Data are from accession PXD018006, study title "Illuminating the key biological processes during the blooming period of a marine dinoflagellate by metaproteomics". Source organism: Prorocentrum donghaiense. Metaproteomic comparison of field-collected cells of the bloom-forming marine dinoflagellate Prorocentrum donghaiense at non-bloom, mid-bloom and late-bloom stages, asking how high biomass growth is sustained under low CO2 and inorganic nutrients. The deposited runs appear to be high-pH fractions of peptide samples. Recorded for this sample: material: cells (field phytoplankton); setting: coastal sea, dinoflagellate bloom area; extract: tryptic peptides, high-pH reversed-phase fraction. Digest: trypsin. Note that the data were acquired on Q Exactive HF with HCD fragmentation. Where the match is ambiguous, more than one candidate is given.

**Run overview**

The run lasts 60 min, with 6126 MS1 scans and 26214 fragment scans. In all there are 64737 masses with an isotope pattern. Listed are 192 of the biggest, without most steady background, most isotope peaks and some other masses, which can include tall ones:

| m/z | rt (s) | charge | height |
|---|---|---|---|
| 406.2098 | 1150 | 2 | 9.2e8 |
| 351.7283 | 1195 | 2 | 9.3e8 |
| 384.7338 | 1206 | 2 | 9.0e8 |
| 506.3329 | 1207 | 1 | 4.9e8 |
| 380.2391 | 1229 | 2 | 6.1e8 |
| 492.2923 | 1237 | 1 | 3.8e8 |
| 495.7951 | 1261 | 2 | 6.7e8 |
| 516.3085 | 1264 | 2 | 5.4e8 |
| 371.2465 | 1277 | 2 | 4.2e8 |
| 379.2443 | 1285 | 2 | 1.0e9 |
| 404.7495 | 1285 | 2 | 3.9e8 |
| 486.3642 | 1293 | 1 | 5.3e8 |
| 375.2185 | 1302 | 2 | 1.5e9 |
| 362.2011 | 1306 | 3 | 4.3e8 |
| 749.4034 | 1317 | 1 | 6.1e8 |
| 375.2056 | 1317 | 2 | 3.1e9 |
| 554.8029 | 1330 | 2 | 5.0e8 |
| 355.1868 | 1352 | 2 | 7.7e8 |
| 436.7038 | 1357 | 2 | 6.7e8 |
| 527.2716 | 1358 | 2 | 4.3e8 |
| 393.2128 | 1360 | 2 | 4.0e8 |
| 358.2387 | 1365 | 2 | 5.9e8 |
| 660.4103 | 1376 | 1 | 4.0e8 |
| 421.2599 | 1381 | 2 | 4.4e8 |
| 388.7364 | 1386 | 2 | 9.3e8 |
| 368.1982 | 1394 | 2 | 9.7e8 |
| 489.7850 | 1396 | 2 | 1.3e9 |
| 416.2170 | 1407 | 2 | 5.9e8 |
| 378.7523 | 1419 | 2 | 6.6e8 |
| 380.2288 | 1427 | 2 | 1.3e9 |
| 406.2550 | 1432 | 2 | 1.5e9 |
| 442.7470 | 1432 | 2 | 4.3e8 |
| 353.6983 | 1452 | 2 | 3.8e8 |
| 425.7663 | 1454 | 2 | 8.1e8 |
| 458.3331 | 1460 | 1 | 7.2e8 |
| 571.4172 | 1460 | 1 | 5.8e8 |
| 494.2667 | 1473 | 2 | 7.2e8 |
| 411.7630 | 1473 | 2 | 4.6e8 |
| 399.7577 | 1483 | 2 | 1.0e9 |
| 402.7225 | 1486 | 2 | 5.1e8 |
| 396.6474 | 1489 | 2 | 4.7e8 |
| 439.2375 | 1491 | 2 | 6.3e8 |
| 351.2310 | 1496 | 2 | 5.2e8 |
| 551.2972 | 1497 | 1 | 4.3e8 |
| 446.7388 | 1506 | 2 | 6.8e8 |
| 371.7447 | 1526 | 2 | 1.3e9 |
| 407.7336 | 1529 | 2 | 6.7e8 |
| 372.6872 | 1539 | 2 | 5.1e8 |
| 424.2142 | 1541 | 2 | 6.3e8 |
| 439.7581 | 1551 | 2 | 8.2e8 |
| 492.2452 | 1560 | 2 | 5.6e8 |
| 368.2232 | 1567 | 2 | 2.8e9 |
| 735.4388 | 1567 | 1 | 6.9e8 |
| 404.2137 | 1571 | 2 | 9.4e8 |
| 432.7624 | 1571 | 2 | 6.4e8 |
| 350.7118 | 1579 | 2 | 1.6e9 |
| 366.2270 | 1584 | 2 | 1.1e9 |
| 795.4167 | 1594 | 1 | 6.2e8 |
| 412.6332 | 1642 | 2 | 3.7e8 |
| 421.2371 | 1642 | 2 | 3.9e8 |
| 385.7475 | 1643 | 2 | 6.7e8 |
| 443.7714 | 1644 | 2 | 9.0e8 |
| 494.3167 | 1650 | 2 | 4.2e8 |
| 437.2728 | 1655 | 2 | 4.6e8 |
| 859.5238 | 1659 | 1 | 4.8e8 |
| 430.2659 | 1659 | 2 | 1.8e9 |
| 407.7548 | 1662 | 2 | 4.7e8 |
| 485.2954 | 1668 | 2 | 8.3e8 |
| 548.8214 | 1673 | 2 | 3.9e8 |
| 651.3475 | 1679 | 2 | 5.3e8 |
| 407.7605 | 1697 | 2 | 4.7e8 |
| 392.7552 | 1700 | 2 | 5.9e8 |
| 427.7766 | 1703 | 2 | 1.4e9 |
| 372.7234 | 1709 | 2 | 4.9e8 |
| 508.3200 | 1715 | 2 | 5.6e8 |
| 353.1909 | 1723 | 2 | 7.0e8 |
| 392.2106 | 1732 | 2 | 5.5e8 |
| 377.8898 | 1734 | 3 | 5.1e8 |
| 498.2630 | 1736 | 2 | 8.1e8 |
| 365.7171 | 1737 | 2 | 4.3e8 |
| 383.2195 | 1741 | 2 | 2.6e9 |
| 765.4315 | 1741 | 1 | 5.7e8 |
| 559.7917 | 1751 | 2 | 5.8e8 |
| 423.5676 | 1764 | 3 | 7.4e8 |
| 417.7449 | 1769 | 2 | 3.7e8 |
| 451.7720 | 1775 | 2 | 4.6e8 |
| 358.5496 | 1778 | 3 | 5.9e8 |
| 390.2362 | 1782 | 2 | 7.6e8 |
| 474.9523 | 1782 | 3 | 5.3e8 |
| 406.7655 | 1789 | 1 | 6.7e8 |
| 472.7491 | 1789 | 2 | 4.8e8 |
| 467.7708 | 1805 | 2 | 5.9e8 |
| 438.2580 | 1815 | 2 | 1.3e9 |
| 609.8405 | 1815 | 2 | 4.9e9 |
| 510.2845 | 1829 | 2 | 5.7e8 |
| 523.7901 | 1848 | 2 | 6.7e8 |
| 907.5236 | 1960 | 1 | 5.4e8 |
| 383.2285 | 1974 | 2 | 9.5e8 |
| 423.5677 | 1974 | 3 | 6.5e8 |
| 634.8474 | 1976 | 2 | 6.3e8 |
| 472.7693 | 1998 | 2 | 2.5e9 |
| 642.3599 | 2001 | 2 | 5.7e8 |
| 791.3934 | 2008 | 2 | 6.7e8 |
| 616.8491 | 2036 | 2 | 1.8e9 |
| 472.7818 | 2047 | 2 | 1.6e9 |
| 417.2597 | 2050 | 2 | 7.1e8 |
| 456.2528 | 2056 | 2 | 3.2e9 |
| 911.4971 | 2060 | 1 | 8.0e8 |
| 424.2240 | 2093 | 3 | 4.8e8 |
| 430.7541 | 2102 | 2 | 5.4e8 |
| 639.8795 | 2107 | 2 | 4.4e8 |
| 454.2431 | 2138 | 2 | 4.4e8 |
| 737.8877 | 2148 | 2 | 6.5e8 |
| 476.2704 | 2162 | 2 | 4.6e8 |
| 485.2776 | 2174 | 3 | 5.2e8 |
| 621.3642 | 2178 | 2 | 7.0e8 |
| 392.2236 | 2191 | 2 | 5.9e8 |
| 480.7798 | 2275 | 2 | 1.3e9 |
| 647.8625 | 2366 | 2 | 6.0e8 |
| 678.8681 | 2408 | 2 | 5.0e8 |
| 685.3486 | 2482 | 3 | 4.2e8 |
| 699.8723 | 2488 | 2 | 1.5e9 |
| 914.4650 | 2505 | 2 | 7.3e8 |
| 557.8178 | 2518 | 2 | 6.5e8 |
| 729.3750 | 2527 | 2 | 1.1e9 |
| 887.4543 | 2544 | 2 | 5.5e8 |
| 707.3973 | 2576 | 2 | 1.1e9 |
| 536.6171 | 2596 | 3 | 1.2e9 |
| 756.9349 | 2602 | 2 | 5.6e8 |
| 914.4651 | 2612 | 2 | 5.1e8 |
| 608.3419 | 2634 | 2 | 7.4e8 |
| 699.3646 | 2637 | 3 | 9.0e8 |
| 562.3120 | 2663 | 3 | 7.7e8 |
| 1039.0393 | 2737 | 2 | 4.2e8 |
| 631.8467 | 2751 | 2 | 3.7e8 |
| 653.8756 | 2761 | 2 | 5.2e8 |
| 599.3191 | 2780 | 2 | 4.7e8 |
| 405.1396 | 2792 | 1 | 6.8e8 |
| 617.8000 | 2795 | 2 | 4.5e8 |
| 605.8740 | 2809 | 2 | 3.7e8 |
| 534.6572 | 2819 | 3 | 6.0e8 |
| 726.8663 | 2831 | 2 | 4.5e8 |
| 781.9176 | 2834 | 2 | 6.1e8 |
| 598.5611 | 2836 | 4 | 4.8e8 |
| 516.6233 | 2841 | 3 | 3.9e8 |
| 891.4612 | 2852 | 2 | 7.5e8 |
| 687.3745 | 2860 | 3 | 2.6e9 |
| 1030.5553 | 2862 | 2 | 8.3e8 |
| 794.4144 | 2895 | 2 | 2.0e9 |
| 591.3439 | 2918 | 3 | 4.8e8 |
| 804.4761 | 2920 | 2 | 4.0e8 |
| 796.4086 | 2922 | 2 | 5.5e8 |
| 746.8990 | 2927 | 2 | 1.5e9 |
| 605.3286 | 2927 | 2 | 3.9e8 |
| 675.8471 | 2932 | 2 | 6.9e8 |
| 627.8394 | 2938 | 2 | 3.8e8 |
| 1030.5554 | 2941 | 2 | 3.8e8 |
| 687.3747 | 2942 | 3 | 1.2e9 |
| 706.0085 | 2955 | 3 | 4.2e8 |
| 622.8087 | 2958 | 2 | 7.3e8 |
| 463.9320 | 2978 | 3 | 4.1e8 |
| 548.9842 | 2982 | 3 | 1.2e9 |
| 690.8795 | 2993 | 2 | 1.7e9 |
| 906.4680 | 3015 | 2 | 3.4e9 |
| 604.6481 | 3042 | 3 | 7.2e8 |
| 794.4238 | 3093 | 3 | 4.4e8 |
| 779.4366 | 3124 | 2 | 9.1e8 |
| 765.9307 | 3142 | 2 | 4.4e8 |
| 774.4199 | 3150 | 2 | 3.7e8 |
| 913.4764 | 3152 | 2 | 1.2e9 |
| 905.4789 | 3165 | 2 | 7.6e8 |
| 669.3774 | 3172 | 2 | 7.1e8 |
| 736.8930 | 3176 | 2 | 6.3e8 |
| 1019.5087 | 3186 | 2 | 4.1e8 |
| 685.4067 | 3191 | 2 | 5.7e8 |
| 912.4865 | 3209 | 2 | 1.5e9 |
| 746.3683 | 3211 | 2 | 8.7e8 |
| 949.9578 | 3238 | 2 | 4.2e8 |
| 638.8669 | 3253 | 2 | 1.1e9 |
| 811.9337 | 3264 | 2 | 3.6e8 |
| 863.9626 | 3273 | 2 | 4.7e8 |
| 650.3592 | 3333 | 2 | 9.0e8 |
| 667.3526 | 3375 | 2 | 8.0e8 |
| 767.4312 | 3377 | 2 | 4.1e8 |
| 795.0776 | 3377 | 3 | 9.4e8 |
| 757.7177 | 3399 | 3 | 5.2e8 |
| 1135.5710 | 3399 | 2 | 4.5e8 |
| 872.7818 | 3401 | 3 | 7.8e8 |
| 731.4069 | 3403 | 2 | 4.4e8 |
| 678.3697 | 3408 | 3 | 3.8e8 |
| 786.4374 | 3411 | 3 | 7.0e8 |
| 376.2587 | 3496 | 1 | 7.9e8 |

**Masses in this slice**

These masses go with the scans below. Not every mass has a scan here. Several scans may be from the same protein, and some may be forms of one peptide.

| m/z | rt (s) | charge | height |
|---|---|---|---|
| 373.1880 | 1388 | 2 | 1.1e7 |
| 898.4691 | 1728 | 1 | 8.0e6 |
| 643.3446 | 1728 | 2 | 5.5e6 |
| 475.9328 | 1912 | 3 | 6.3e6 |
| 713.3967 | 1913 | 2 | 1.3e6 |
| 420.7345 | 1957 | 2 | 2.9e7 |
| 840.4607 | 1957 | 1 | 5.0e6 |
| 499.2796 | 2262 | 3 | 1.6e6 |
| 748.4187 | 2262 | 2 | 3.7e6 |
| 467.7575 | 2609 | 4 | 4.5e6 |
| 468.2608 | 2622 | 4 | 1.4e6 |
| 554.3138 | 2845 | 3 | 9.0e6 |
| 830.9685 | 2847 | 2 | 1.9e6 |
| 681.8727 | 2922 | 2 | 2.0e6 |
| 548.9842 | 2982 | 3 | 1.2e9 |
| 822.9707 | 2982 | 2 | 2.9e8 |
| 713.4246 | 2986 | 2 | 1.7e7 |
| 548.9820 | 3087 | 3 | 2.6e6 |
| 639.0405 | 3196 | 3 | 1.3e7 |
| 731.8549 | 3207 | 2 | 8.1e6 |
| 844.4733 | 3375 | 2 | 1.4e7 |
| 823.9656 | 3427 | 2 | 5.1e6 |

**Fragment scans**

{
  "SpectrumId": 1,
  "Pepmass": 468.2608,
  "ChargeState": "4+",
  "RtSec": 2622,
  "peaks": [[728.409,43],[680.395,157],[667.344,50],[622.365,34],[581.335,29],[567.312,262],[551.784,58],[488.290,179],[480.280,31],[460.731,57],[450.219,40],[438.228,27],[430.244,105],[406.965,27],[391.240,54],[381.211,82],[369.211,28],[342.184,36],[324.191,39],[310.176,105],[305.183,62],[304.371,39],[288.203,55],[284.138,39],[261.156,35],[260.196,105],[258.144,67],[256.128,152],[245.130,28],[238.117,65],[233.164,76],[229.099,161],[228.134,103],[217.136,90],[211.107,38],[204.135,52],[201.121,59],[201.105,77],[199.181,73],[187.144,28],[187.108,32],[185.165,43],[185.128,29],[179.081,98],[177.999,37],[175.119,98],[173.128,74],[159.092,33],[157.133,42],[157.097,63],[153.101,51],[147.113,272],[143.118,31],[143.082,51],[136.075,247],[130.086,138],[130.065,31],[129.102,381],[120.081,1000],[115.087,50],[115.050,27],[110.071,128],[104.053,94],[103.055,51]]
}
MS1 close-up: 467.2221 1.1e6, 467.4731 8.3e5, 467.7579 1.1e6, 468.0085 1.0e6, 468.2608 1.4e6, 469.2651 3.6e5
Candidate sequences:
* LVRPDHSDLSLFPMIK at M+2: fairly confident
Protein: UDP-glucose:glycoprotein glucosyltransferase (PCOR1329_LOCUS4790, A0ABN9PT28, Prorocentrum cordatum)
Identified fragments: 147.113 (y1); 260.196 (y2); 391.240 (y3); 488.290 (y4); 581.335 (b5); 460.731 (b8(2+)); 129.102 (y1-H2O); 130.086 (y1-NH3); 551.784 (b10-H2O(2+)); 185.165 (a2); 342.184 (PMI internal); 104.053 (imm M); 110.071 (imm H); 120.081 (imm F)

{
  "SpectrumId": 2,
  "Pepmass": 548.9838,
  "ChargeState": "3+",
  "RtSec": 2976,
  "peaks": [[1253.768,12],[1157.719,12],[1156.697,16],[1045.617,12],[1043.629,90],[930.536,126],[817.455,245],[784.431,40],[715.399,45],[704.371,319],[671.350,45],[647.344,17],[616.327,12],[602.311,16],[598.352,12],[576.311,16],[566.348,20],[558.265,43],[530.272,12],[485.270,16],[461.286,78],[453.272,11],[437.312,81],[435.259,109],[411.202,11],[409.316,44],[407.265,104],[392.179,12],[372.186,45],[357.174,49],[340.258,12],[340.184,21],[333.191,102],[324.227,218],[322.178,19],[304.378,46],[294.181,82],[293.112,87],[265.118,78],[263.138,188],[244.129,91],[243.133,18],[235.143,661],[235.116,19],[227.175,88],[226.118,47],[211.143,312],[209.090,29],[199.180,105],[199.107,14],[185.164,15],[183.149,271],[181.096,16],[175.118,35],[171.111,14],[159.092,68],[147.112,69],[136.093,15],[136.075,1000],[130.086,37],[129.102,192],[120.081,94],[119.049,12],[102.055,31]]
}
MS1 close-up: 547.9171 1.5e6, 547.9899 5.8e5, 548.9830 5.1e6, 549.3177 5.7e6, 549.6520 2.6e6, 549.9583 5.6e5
Candidate sequences:
* VYEPLLLLGADKWK: confident
Protein: PDZ domain-containing protein (PCOR1329_LOCUS12230, A0ABN9QIG8, Prorocentrum cordatum)
Identified fragments: 147.112 (y1); 333.191 (y2); 461.286 (y3); 576.311 (y4); 647.344 (y5); 704.371 (y6); 817.455 (y7); 930.536 (y8); 1043.629 (y9); 1156.697 (y10); 1253.768 (y11); 263.138 (b2); 392.179 (b3); 602.311 (b5); 715.399 (b6); 129.102 (y1-H2O); 130.086 (y1-NH3); 235.143 (a2); 171.111 (LG internal); 183.149 (PL-CO internal); 199.180 (LL-CO internal); 211.143 (PL internal); 227.175 (LL internal); 244.129 (DK internal); 265.118 (YE-CO internal); 293.112 (YE internal); 322.178 (EPL-H2O internal); 324.227 (PLL internal); 340.184 (EPL internal); 340.258 (LLL internal); 357.174 (LGAD internal); 372.186 (GADK internal); 437.312 (PLLL internal); 453.272 (EPLL internal); 102.055 (imm E); 136.075 (imm Y); 159.092 (imm W)

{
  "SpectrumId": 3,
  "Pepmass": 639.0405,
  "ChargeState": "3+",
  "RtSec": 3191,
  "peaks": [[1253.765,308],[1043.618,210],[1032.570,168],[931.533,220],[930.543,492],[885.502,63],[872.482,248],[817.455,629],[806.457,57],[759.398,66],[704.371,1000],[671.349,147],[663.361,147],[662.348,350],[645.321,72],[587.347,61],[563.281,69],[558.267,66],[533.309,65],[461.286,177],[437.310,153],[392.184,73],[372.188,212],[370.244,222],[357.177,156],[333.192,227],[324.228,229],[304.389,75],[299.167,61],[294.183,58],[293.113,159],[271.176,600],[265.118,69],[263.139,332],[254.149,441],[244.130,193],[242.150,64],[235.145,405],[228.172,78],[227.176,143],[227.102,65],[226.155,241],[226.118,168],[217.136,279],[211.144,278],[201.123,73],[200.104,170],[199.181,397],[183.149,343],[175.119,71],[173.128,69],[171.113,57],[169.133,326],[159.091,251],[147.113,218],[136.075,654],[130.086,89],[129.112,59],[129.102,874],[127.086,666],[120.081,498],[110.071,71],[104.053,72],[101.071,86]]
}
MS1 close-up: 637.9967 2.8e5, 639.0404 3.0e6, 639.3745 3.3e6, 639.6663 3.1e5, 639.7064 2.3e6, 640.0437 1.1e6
Against scan 2, the neutral mass is about 270.17 Da heavier. Recurring here: scan 2's y1, y2, y3, y6, y7, y8, y9 and y11. Moved by the same mass: that scan's b2 to 533.309 (b4 here), b3 to 662.348 (b5 here), b5 to 872.482 (b7 here).
Candidate sequences:
* (carb)-VKVYEPLLLLGADKWK: fairly confident
Protein: PDZ domain-containing protein (PCOR1329_LOCUS12230, A0ABN9QIG8, Prorocentrum cordatum)
Identified fragments: 147.113 (y1); 333.192 (y2); 461.286 (y3); 704.371 (y6); 817.455 (y7); 930.543 (y8); 1043.618 (y9); 1253.765 (y11); 271.176 (b2); 370.244 (b3); 533.309 (b4); 662.348 (b5); 759.398 (b6); 872.482 (b7); 129.102 (y1-H2O); 130.086 (y1-NH3); 254.149 (b2-NH3); 127.086 (b2-H2O(2+)); 645.321 (b5-NH3); 171.113 (LG internal); 183.149 (PL-CO internal); 199.181 (LL-CO internal); 211.144 (PL internal); 227.102 (EP internal); 227.176 (LL internal); 228.172 (KV internal); 235.145 (VY-CO internal); 242.150 (LGA internal); 244.130 (DK internal); 263.139 (VY internal); 265.118 (YE-CO internal); 293.113 (YE internal); 324.228 (PLL internal); 357.177 (LGAD internal); 372.188 (GADK internal); 392.184 (VYE internal); 437.310 (PLLL internal); 136.075 (imm Y); 159.091 (imm W)

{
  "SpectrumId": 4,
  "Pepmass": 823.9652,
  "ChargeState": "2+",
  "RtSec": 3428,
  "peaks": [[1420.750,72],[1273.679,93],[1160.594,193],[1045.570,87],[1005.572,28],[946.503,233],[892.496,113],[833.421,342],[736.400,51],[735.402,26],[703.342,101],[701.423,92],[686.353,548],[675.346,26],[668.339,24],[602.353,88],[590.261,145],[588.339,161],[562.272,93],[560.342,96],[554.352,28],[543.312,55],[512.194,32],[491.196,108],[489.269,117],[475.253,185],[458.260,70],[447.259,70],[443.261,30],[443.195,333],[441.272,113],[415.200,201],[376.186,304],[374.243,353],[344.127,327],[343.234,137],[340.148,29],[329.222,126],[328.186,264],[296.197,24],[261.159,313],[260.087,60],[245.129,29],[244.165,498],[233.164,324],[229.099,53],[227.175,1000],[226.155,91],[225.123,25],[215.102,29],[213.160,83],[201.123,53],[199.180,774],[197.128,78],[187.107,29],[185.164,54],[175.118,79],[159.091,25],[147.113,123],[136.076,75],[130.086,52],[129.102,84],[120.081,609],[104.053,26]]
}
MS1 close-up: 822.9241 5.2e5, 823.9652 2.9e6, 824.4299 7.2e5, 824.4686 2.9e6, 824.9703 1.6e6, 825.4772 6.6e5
Candidate sequences:
* ILFLDVLFPMDVPK: confident
Protein: UDP-glucose:glycoprotein glucosyltransferase (PCOR1329_LOCUS4790, A0ABN9PT28, Prorocentrum cordatum)
Identified fragments: 147.113 (y1); 244.165 (y2); 343.234 (y3); 458.260 (y4); 686.353 (y6); 833.421 (y7); 946.503 (y8); 1045.570 (y9); 1160.594 (y10); 1273.679 (y11); 1420.750 (y12); 227.175 (b2); 374.243 (b3); 602.353 (b5); 701.423 (b6); 129.102 (y1-H2O); 130.086 (y1-NH3); 226.155 (y2-H2O); 668.339 (y6-H2O); 199.180 (a2); 185.164 (VL-CO internal); 187.107 (DV-CO internal); 197.128 (VP internal); 213.160 (VL internal); 215.102 (DV internal); 229.099 (PM internal); 233.164 (LF-CO internal); 245.129 (FP internal); 261.159 (LF internal); 328.186 (LDV internal); 344.127 (PMD internal); 376.186 (FLD internal); 441.272 (LDVL internal); 443.195 (PMDV internal); 475.253 (FLDV internal); 489.269 (LFLD internal); 491.196 (FPMD internal); 104.053 (imm M); 120.081 (imm F)

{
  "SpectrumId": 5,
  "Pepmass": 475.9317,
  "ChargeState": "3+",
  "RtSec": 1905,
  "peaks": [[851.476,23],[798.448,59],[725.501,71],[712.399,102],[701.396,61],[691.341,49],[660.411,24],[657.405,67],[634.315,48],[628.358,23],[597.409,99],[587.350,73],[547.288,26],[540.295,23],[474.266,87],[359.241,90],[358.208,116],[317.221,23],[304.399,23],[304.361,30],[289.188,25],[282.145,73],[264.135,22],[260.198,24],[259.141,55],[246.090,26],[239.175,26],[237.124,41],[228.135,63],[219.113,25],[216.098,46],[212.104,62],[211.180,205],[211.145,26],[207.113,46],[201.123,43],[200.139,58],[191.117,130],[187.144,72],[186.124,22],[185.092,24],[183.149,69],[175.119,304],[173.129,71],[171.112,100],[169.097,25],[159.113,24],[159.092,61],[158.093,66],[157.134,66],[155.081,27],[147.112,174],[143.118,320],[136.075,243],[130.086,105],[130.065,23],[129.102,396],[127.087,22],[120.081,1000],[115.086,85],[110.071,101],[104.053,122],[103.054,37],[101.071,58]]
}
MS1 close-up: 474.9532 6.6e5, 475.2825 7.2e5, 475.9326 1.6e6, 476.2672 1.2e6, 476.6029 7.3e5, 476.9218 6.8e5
Candidate sequences:
* FAKPPSPNLDALR: confident
Protein: Uncharacterized protein (PCOR1329_LOCUS52280, A0ABN9UW46, Prorocentrum cordatum)
Identified fragments: 175.119 (y1); 359.241 (y3); 474.266 (y4); 587.350 (y5); 701.396 (y6); 798.448 (y7); 540.295 (y10(2+)); 219.113 (b2); 158.093 (y1-NH3); 191.117 (a2); 264.135 (PPS-H2O internal); 282.145 (PPS internal); 120.081 (imm F)

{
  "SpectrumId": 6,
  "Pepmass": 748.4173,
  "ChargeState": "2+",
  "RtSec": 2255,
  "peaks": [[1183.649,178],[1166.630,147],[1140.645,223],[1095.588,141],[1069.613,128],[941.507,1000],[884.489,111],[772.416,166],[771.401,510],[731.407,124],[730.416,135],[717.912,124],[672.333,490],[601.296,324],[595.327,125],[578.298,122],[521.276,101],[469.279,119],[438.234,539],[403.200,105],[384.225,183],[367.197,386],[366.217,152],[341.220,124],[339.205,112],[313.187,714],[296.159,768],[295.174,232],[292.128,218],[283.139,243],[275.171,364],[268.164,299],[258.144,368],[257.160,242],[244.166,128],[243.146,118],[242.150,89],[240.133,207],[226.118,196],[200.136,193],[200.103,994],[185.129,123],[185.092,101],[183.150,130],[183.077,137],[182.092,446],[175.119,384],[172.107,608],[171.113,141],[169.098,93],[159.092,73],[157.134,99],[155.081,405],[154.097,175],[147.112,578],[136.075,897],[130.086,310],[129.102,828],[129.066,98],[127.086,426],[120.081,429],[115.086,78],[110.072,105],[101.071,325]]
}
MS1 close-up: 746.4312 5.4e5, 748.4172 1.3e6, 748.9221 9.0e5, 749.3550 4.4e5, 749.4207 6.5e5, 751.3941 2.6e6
Candidate sequences:
* QAIAK(carb)GIVAYYQK: fairly confident
Protein: PDZ domain-containing protein (PCOR1329_LOCUS12230, A0ABN9QIG8, Prorocentrum cordatum)
Identified fragments: 147.112 (y1); 275.171 (y2); 438.234 (y3); 601.296 (y4); 672.333 (y5); 771.401 (y6); 884.489 (y7); 941.507 (y8); 1183.649 (y10); 200.103 (b2); 313.187 (b3); 384.225 (b4); 129.102 (y1-H2O); 130.086 (y1-NH3); 257.160 (y2-H2O); 258.144 (y2-NH3); 1095.588 (y9-NH3); 182.092 (b2-H2O); 183.077 (b2-NH3); 295.174 (b3-H2O); 296.159 (b3-NH3); 366.217 (b4-H2O); 367.197 (b4-NH3); 101.071 (a1); 172.107 (a2); 157.134 (AI-CO internal); 171.113 (GI internal); 185.129 (AI internal); 243.146 (AK(carb) internal); 292.128 (YQ internal); 341.220 (GIVA internal); 136.075 (imm Y)

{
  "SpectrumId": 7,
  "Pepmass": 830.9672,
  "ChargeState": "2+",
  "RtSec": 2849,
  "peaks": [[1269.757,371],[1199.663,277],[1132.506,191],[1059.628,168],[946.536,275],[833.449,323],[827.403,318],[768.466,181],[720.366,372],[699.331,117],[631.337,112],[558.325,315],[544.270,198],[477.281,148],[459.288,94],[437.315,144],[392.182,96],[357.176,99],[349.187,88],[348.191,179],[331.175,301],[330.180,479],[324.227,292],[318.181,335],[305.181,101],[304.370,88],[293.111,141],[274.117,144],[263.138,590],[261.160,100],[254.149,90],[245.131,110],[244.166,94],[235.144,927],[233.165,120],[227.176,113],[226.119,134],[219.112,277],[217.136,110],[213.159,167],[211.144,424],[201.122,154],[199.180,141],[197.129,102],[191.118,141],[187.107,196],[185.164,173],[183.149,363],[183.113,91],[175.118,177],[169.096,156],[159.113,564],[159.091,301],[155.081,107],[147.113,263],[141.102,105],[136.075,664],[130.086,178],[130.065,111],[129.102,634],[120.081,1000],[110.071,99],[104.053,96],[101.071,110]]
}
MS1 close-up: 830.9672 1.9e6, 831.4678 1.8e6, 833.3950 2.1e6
Relative to scan 2, the neutral mass is about 15.99 Da heavier. Shared peaks include that scan's b2, b3 and y1. Moved by the same mass: that scan's y2 to 349.187, y3 to 477.281, y6 to 720.366, y7 to 833.449, y8 to 946.536.
Candidate sequences:
* VYEPLLLLGADKW(ox)K: fairly confident
Protein: PDZ domain-containing protein (PCOR1329_LOCUS12230, A0ABN9QIG8, Prorocentrum cordatum)
Identified fragments: 147.113 (y1); 349.187 (y2); 477.281 (y3); 720.366 (y6); 833.449 (y7); 946.536 (y8); 1059.628 (y9); 1269.757 (y11); 263.138 (b2); 392.182 (b3); 129.102 (y1-H2O); 130.086 (y1-NH3); 331.175 (y2-H2O); 245.131 (b2-H2O); 235.144 (a2); 324.227 (PLL internal); 357.176 (LGAD internal); 437.315 (PLLL internal); 136.075 (imm Y); 159.091 (imm W)

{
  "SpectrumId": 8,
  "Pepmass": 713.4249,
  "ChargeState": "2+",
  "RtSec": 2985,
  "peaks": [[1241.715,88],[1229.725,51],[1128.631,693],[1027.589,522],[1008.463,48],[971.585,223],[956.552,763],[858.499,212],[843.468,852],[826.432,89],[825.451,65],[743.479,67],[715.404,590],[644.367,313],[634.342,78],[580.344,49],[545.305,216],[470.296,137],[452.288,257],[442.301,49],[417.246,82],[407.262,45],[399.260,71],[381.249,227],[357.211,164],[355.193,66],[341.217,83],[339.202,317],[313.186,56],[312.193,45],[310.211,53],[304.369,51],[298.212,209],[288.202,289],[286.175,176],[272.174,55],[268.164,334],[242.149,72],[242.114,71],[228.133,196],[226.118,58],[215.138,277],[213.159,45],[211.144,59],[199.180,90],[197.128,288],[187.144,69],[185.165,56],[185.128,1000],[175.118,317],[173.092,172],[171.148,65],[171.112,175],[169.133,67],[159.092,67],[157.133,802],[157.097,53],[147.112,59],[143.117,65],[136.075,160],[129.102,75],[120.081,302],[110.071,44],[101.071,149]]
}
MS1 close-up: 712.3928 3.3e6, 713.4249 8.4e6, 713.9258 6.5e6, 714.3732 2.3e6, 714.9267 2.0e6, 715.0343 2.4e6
Candidate sequences:
* ALLTALQAVQELR: confident
Protein: Uncharacterized protein (PCOR1329_LOCUS27815, A0ABN9S9P9, Prorocentrum cordatum)
Identified fragments: 175.118 (y1); 288.202 (y2); 417.246 (y3); 545.305 (y4); 644.367 (y5); 715.404 (y6); 843.468 (y7); 956.552 (y8); 1027.589 (y9); 1128.631 (y10); 1241.715 (y11); 185.128 (b2); 298.212 (b3); 399.260 (b4); 470.296 (b5); 825.451 (y7-H2O); 826.432 (y7-NH3); 381.249 (b4-H2O); 452.288 (b5-H2O); 157.133 (a2); 442.301 (a5); 143.117 (AV-CO internal); 171.112 (AV internal); 173.092 (TA internal); 187.144 (LT-CO internal); 197.128 (LT-H2O internal); 215.138 (LT internal); 228.133 (VQ internal); 242.149 (LQ internal); 268.164 (LTA-H2O internal); 286.175 (LTA internal); 313.186 (ALQ internal); 101.071 (imm Q)

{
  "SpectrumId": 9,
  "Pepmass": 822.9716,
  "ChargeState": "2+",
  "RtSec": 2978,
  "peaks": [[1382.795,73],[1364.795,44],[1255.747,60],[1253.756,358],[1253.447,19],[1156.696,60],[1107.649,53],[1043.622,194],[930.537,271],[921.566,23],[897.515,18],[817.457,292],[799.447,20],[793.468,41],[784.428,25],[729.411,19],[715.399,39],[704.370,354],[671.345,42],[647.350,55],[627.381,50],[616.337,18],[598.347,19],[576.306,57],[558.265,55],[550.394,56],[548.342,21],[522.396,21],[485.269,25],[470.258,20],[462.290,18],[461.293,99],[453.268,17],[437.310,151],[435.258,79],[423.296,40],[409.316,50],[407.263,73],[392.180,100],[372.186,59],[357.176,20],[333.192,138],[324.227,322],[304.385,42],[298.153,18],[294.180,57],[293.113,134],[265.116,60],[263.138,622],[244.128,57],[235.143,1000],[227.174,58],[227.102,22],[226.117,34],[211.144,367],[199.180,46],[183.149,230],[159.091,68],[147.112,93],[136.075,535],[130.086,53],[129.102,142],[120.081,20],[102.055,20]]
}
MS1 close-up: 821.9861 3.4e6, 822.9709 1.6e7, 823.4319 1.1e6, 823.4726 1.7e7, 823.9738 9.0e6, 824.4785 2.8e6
The same neutral mass as scan 2, at another charge and at about the same time. Recurring here: that scan's y4, y5, y6, y7, y8, y9, y10 and y11.
Candidate sequences:
* VYEPLLLLGADKWK: confident
Protein: PDZ domain-containing protein (PCOR1329_LOCUS12230, A0ABN9QIG8, Prorocentrum cordatum)
Identified fragments: 147.112 (y1); 333.192 (y2); 576.306 (y4); 647.350 (y5); 704.370 (y6); 817.457 (y7); 930.537 (y8); 1043.622 (y9); 1156.696 (y10); 1253.756 (y11); 627.381 (y11(2+)); 1382.795 (y12); 263.138 (b2); 392.180 (b3); 715.399 (b6); 129.102 (y1-H2O); 130.086 (y1-NH3); 799.447 (y7-H2O); 1364.795 (y12-H2O); 235.143 (a2); 183.149 (PL-CO internal); 199.180 (LL-CO internal); 211.144 (PL internal); 227.102 (EP internal); 227.174 (LL internal); 244.128 (DK internal); 265.116 (YE-CO internal); 293.113 (YE internal); 324.227 (PLL internal); 357.176 (LGAD internal); 372.186 (GADK internal); 437.310 (PLLL internal); 453.268 (EPLL internal); 550.394 (PLLLL internal); 102.055 (imm E); 136.075 (imm Y); 159.091 (imm W)

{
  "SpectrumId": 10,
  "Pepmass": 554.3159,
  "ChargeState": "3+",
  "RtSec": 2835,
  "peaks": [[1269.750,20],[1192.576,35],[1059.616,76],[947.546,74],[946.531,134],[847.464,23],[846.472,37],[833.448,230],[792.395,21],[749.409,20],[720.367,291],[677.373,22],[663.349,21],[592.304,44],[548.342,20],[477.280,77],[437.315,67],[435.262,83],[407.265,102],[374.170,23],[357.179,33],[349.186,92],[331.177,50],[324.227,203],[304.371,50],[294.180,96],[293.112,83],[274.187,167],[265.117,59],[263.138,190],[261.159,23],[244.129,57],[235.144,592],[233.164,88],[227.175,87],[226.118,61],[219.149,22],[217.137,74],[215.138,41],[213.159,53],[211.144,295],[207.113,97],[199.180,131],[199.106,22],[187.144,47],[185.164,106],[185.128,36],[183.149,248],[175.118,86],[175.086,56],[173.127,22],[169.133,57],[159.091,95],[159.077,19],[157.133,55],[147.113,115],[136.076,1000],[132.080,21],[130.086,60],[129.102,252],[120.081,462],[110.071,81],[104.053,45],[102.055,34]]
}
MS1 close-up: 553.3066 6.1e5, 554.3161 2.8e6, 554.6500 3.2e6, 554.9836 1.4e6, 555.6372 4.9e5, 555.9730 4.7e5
Same neutral mass as scan 7, in a different charge state and at about the same time. Recurring here: scan 7's y1, y2, y3, y6, y7, y8, y9 and y11.
Candidate sequences:
* VYEPLLLLGADKW(ox)K: fairly confident
Protein: PDZ domain-containing protein (PCOR1329_LOCUS12230, A0ABN9QIG8, Prorocentrum cordatum)
Identified fragments: 147.113 (y1); 349.186 (y2); 477.280 (y3); 592.304 (y4); 663.349 (y5); 720.367 (y6); 833.448 (y7); 946.531 (y8); 1059.616 (y9); 1269.750 (y11); 263.138 (b2); 129.102 (y1-H2O); 130.086 (y1-NH3); 331.177 (y2-H2O); 374.170 (b3-H2O); 749.409 (b13-NH3(2+)); 235.144 (a2); 183.149 (PL-CO internal); 199.180 (LL-CO internal); 211.144 (PL internal); 227.175 (LL internal); 244.129 (DK internal); 265.117 (YE-CO internal); 293.112 (YE internal); 324.227 (PLL internal); 357.179 (LGAD internal); 102.055 (imm E); 136.076 (imm Y); 159.091 (imm W)

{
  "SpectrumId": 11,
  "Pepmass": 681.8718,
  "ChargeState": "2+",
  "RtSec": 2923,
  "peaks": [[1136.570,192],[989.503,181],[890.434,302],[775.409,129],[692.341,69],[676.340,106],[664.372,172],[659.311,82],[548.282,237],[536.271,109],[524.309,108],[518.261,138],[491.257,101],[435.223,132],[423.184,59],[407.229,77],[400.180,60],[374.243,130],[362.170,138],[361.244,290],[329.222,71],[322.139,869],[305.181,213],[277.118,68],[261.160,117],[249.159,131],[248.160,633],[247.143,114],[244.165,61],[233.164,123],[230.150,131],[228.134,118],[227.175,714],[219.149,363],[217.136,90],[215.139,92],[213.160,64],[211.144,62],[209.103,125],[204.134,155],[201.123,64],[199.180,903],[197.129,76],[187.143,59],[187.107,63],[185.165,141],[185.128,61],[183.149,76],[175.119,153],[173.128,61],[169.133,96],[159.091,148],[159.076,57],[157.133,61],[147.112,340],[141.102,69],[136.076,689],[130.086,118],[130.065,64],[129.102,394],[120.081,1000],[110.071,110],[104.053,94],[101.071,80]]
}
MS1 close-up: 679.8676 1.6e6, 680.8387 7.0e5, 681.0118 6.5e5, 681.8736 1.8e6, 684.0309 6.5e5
Candidate sequences:
* LLFVDVQGWTGK: confident
Protein: Bacterial Pleckstrin homology domain-containing protein (PCOR1329_LOCUS45660, A0ABN9U803, Prorocentrum cordatum)
Identified fragments: 147.112 (y1); 204.134 (y2); 305.181 (y3); 491.257 (y4); 548.282 (y5); 676.340 (y6); 775.409 (y7); 890.434 (y8); 989.503 (y9); 1136.570 (y10); 227.175 (b2); 374.243 (b3); 129.102 (y1-H2O); 130.086 (y1-NH3); 187.107 (y2-NH3); 659.311 (y6-NH3); 199.180 (a2); 159.076 (TG internal); 219.149 (FV-CO internal); 228.134 (VQ internal); 233.164 (LF-CO internal); 247.143 (FV internal); 261.160 (LF internal); 362.170 (FVD internal); 400.180 (DVQG internal); 101.071 (imm Q); 120.081 (imm F); 159.091 (imm W)

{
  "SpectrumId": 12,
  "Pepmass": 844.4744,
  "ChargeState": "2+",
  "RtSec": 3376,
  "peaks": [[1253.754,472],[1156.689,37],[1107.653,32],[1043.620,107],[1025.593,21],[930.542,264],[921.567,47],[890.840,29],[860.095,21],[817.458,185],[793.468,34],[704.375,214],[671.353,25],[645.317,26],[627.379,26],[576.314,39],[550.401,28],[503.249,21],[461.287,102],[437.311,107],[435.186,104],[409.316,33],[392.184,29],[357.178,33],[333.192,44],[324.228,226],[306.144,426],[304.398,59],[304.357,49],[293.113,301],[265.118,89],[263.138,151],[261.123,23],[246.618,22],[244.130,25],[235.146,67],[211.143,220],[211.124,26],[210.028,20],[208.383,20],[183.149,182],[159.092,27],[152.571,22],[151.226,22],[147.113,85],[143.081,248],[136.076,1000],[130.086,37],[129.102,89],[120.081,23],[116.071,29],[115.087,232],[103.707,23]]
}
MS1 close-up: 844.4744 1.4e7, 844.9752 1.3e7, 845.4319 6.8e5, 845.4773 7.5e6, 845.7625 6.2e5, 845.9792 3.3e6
Relative to scan 2, this peptide measures about 43.00 Da heavier. The peaks in common include that scan's y2, y3, y4, y6, y7, y8, y9 and y11. Shifted by that mass: that scan's b2 to 306.144, b3 to 435.186, b5 to 645.317.
Candidate sequences:
* (carb)-VYEPLLLLGADKWK: fairly confident
Protein: PDZ domain-containing protein (PCOR1329_LOCUS12230, A0ABN9QIG8, Prorocentrum cordatum)
Identified fragments: 147.113 (y1); 333.192 (y2); 461.287 (y3); 576.314 (y4); 704.375 (y6); 817.458 (y7); 930.542 (y8); 1043.620 (y9); 1253.754 (y11); 627.379 (y11(2+)); 143.081 (b1); 306.144 (b2); 435.186 (b3); 645.317 (b5); 129.102 (y1-H2O); 130.086 (y1-NH3); 115.087 (a1); 183.149 (PL-CO internal); 211.143 (PL internal); 244.130 (DK internal); 265.118 (YE-CO internal); 293.113 (YE internal); 324.228 (PLL internal); 357.178 (LGAD internal); 437.311 (PLLL internal); 503.249 (YEPL internal); 136.076 (imm Y); 159.092 (imm W)

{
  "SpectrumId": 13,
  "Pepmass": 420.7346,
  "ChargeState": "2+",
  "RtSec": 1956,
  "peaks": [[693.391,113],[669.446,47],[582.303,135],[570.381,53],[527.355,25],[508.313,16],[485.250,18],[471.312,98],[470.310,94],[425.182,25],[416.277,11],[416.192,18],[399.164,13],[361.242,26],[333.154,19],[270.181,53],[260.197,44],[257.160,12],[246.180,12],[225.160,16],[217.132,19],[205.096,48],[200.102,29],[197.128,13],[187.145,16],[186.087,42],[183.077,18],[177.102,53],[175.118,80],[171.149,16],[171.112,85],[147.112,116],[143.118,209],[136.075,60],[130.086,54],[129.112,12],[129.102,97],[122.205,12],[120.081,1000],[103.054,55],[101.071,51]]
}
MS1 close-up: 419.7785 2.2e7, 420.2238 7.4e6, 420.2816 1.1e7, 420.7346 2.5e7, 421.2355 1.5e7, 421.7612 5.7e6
Candidate sequences:
* FGQFTLK: fairly confident
Protein: orotate phosphoribosyltransferase (PCOR1329_LOCUS62248, A0ABN9VXX6, Prorocentrum cordatum)
Identified fragments: 147.112 (y1); 260.197 (y2); 361.242 (y3); 508.313 (y4); 693.391 (y6); 205.096 (b2); 333.154 (b3); 129.102 (y1-H2O); 130.086 (y1-NH3); 177.102 (a2); 186.087 (GQ internal); 101.071 (imm Q); 120.081 (imm F)

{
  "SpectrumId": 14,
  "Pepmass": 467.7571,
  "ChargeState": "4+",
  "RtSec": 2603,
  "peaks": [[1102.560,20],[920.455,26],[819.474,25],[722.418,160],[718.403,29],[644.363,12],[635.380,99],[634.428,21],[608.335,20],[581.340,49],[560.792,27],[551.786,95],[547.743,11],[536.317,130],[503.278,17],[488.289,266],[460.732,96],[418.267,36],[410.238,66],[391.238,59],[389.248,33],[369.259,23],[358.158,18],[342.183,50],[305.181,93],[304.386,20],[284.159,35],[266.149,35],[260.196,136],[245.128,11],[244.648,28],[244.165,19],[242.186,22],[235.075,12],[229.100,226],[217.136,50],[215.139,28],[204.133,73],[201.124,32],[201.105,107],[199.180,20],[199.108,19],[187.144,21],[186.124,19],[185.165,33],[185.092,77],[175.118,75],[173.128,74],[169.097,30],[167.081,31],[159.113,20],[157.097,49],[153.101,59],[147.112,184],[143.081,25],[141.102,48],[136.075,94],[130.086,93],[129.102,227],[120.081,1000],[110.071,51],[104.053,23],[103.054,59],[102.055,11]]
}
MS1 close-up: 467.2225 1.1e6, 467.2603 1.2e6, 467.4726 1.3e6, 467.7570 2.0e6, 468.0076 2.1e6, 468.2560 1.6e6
Candidate sequences:
* LVRPDHSDLSLFPMIK: confident
Protein: UDP-glucose:glycoprotein glucosyltransferase (PCOR1329_LOCUS4790, A0ABN9PT28, Prorocentrum cordatum)
Identified fragments: 147.112 (y1); 260.196 (y2); 391.238 (y3); 488.289 (y4); 244.648 (y4(2+)); 369.259 (b3); 581.340 (b5); 718.403 (b6); 920.455 (b8); 460.732 (b8(2+)); 560.792 (b10(2+)); 129.102 (y1-H2O); 130.086 (y1-NH3); 242.186 (y2-H2O); 1102.560 (b10-H2O); 551.786 (b10-H2O(2+)); 185.165 (a2); 173.128 (LS-CO internal); 201.105 (PM-CO internal); 201.124 (LS internal); 229.100 (PM internal); 245.128 (FP internal); 342.183 (PMI internal); 104.053 (imm M); 110.071 (imm H); 120.081 (imm F)

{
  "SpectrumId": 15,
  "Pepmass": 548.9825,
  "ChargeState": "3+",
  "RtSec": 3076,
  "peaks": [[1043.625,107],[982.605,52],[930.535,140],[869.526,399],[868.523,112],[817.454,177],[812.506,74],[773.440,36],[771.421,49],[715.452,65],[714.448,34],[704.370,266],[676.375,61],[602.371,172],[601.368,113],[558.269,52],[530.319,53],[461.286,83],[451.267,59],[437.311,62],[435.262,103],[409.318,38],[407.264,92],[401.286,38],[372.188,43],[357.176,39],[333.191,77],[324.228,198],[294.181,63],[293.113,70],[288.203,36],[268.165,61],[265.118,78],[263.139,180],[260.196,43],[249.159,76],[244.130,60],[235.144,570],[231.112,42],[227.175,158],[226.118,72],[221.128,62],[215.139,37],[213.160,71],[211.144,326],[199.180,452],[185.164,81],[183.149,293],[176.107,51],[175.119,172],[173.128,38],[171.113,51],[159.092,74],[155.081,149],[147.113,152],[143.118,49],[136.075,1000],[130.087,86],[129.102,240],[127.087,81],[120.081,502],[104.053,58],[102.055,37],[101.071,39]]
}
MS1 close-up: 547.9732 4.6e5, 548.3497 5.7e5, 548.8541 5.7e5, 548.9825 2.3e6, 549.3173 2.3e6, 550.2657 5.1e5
The same neutral mass as scan 9, in a different charge state, but 2 min later. Shared peaks include that scan's b2, y1, y2, y6, y7, y8 and y9.
Candidate sequences:
* VYEPLLLLGADKWK: confident
Protein: PDZ domain-containing protein (PCOR1329_LOCUS12230, A0ABN9QIG8, Prorocentrum cordatum)
Identified fragments: 147.113 (y1); 333.191 (y2); 461.286 (y3); 704.370 (y6); 817.454 (y7); 930.535 (y8); 1043.625 (y9); 773.440 (y13(2+)); 263.139 (b2); 129.102 (y1-H2O); 130.087 (y1-NH3); 235.144 (a2); 324.228 (PLL internal); 357.176 (LGAD internal); 372.188 (GADK internal); 437.311 (PLLL internal); 102.055 (imm E); 136.075 (imm Y); 159.092 (imm W)

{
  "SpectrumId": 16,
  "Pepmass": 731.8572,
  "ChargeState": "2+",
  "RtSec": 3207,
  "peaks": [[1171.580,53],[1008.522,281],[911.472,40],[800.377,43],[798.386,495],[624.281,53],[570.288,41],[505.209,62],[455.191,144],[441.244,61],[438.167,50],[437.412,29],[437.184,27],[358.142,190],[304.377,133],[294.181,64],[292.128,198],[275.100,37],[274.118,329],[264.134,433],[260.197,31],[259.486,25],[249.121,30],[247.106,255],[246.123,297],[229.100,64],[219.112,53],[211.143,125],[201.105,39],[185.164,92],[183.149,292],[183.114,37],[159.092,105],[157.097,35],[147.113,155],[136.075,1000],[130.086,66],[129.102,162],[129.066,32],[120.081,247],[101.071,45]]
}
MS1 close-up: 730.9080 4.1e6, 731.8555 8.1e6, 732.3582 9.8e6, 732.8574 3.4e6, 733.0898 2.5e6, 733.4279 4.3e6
Candidate sequences: unknown

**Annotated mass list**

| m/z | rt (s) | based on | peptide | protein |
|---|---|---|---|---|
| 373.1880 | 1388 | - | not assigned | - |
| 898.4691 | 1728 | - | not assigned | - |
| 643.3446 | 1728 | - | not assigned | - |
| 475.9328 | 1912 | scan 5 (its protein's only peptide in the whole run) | FAKPPSPNLDALR | Uncharacterized protein (A0ABN9UW46) (rests on one peptide) |
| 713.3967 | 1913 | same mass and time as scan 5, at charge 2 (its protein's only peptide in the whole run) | FAKPPSPNLDALR | Uncharacterized protein (A0ABN9UW46) (rests on one peptide) |
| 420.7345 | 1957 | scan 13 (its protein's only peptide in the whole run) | FGQFTLK | orotate phosphoribosyltransferase (A0ABN9VXX6) (rests on one peptide) |
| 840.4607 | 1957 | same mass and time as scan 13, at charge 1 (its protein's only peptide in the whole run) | FGQFTLK | orotate phosphoribosyltransferase (A0ABN9VXX6) (rests on one peptide) |
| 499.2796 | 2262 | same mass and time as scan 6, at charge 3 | QAIAK(carb)GIVAYYQK | PDZ domain-containing protein (A0ABN9QIG8) |
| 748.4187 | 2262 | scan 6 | QAIAK(carb)GIVAYYQK | PDZ domain-containing protein (A0ABN9QIG8) |
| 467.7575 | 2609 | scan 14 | LVRPDHSDLSLFPMIK | UDP-glucose:glycoprotein glucosyltransferase (A0ABN9PT28) |
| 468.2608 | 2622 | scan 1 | LVRPDHSDLSLFPMIK at M+2 | UDP-glucose:glycoprotein glucosyltransferase (A0ABN9PT28) |
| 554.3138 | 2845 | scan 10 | VYEPLLLLGADKW(ox)K | PDZ domain-containing protein (A0ABN9QIG8) |
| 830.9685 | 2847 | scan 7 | VYEPLLLLGADKW(ox)K | PDZ domain-containing protein (A0ABN9QIG8) |
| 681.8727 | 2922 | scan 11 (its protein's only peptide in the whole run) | LLFVDVQGWTGK | Bacterial Pleckstrin homology domain-containing protein (A0ABN9U803) (rests on one peptide) |
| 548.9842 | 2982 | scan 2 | VYEPLLLLGADKWK | PDZ domain-containing protein (A0ABN9QIG8) |
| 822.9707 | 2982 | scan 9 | VYEPLLLLGADKWK | PDZ domain-containing protein (A0ABN9QIG8) |
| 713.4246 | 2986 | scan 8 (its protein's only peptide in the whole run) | ALLTALQAVQELR | Uncharacterized protein (A0ABN9S9P9) (rests on one peptide) |
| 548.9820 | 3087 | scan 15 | VYEPLLLLGADKWK | PDZ domain-containing protein (A0ABN9QIG8) |
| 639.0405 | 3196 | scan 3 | (carb)-VKVYEPLLLLGADKWK | PDZ domain-containing protein (A0ABN9QIG8) |
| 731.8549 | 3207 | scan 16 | not assigned | - |
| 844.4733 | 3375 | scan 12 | (carb)-VYEPLLLLGADKWK | PDZ domain-containing protein (A0ABN9QIG8) |
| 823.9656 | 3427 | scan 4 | ILFLDVLFPMDVPK | UDP-glucose:glycoprotein glucosyltransferase (A0ABN9PT28) |

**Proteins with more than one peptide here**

- Scans 1, 4 and 14: 2 peptides of UDP-glucose:glycoprotein glucosyltransferase (PCOR1329_LOCUS4790, A0ABN9PT28, Prorocentrum cordatum). These scans cover residues 377-392 and 1455-1468 of its 1664 residues.
- Scans 2, 3, 6, 7, 9, 10, 12 and 15: 3 peptides of PDZ domain-containing protein (PCOR1329_LOCUS12230, A0ABN9QIG8, Prorocentrum cordatum). These scans cover residues 54-69 and 91-103 of its 764 residues.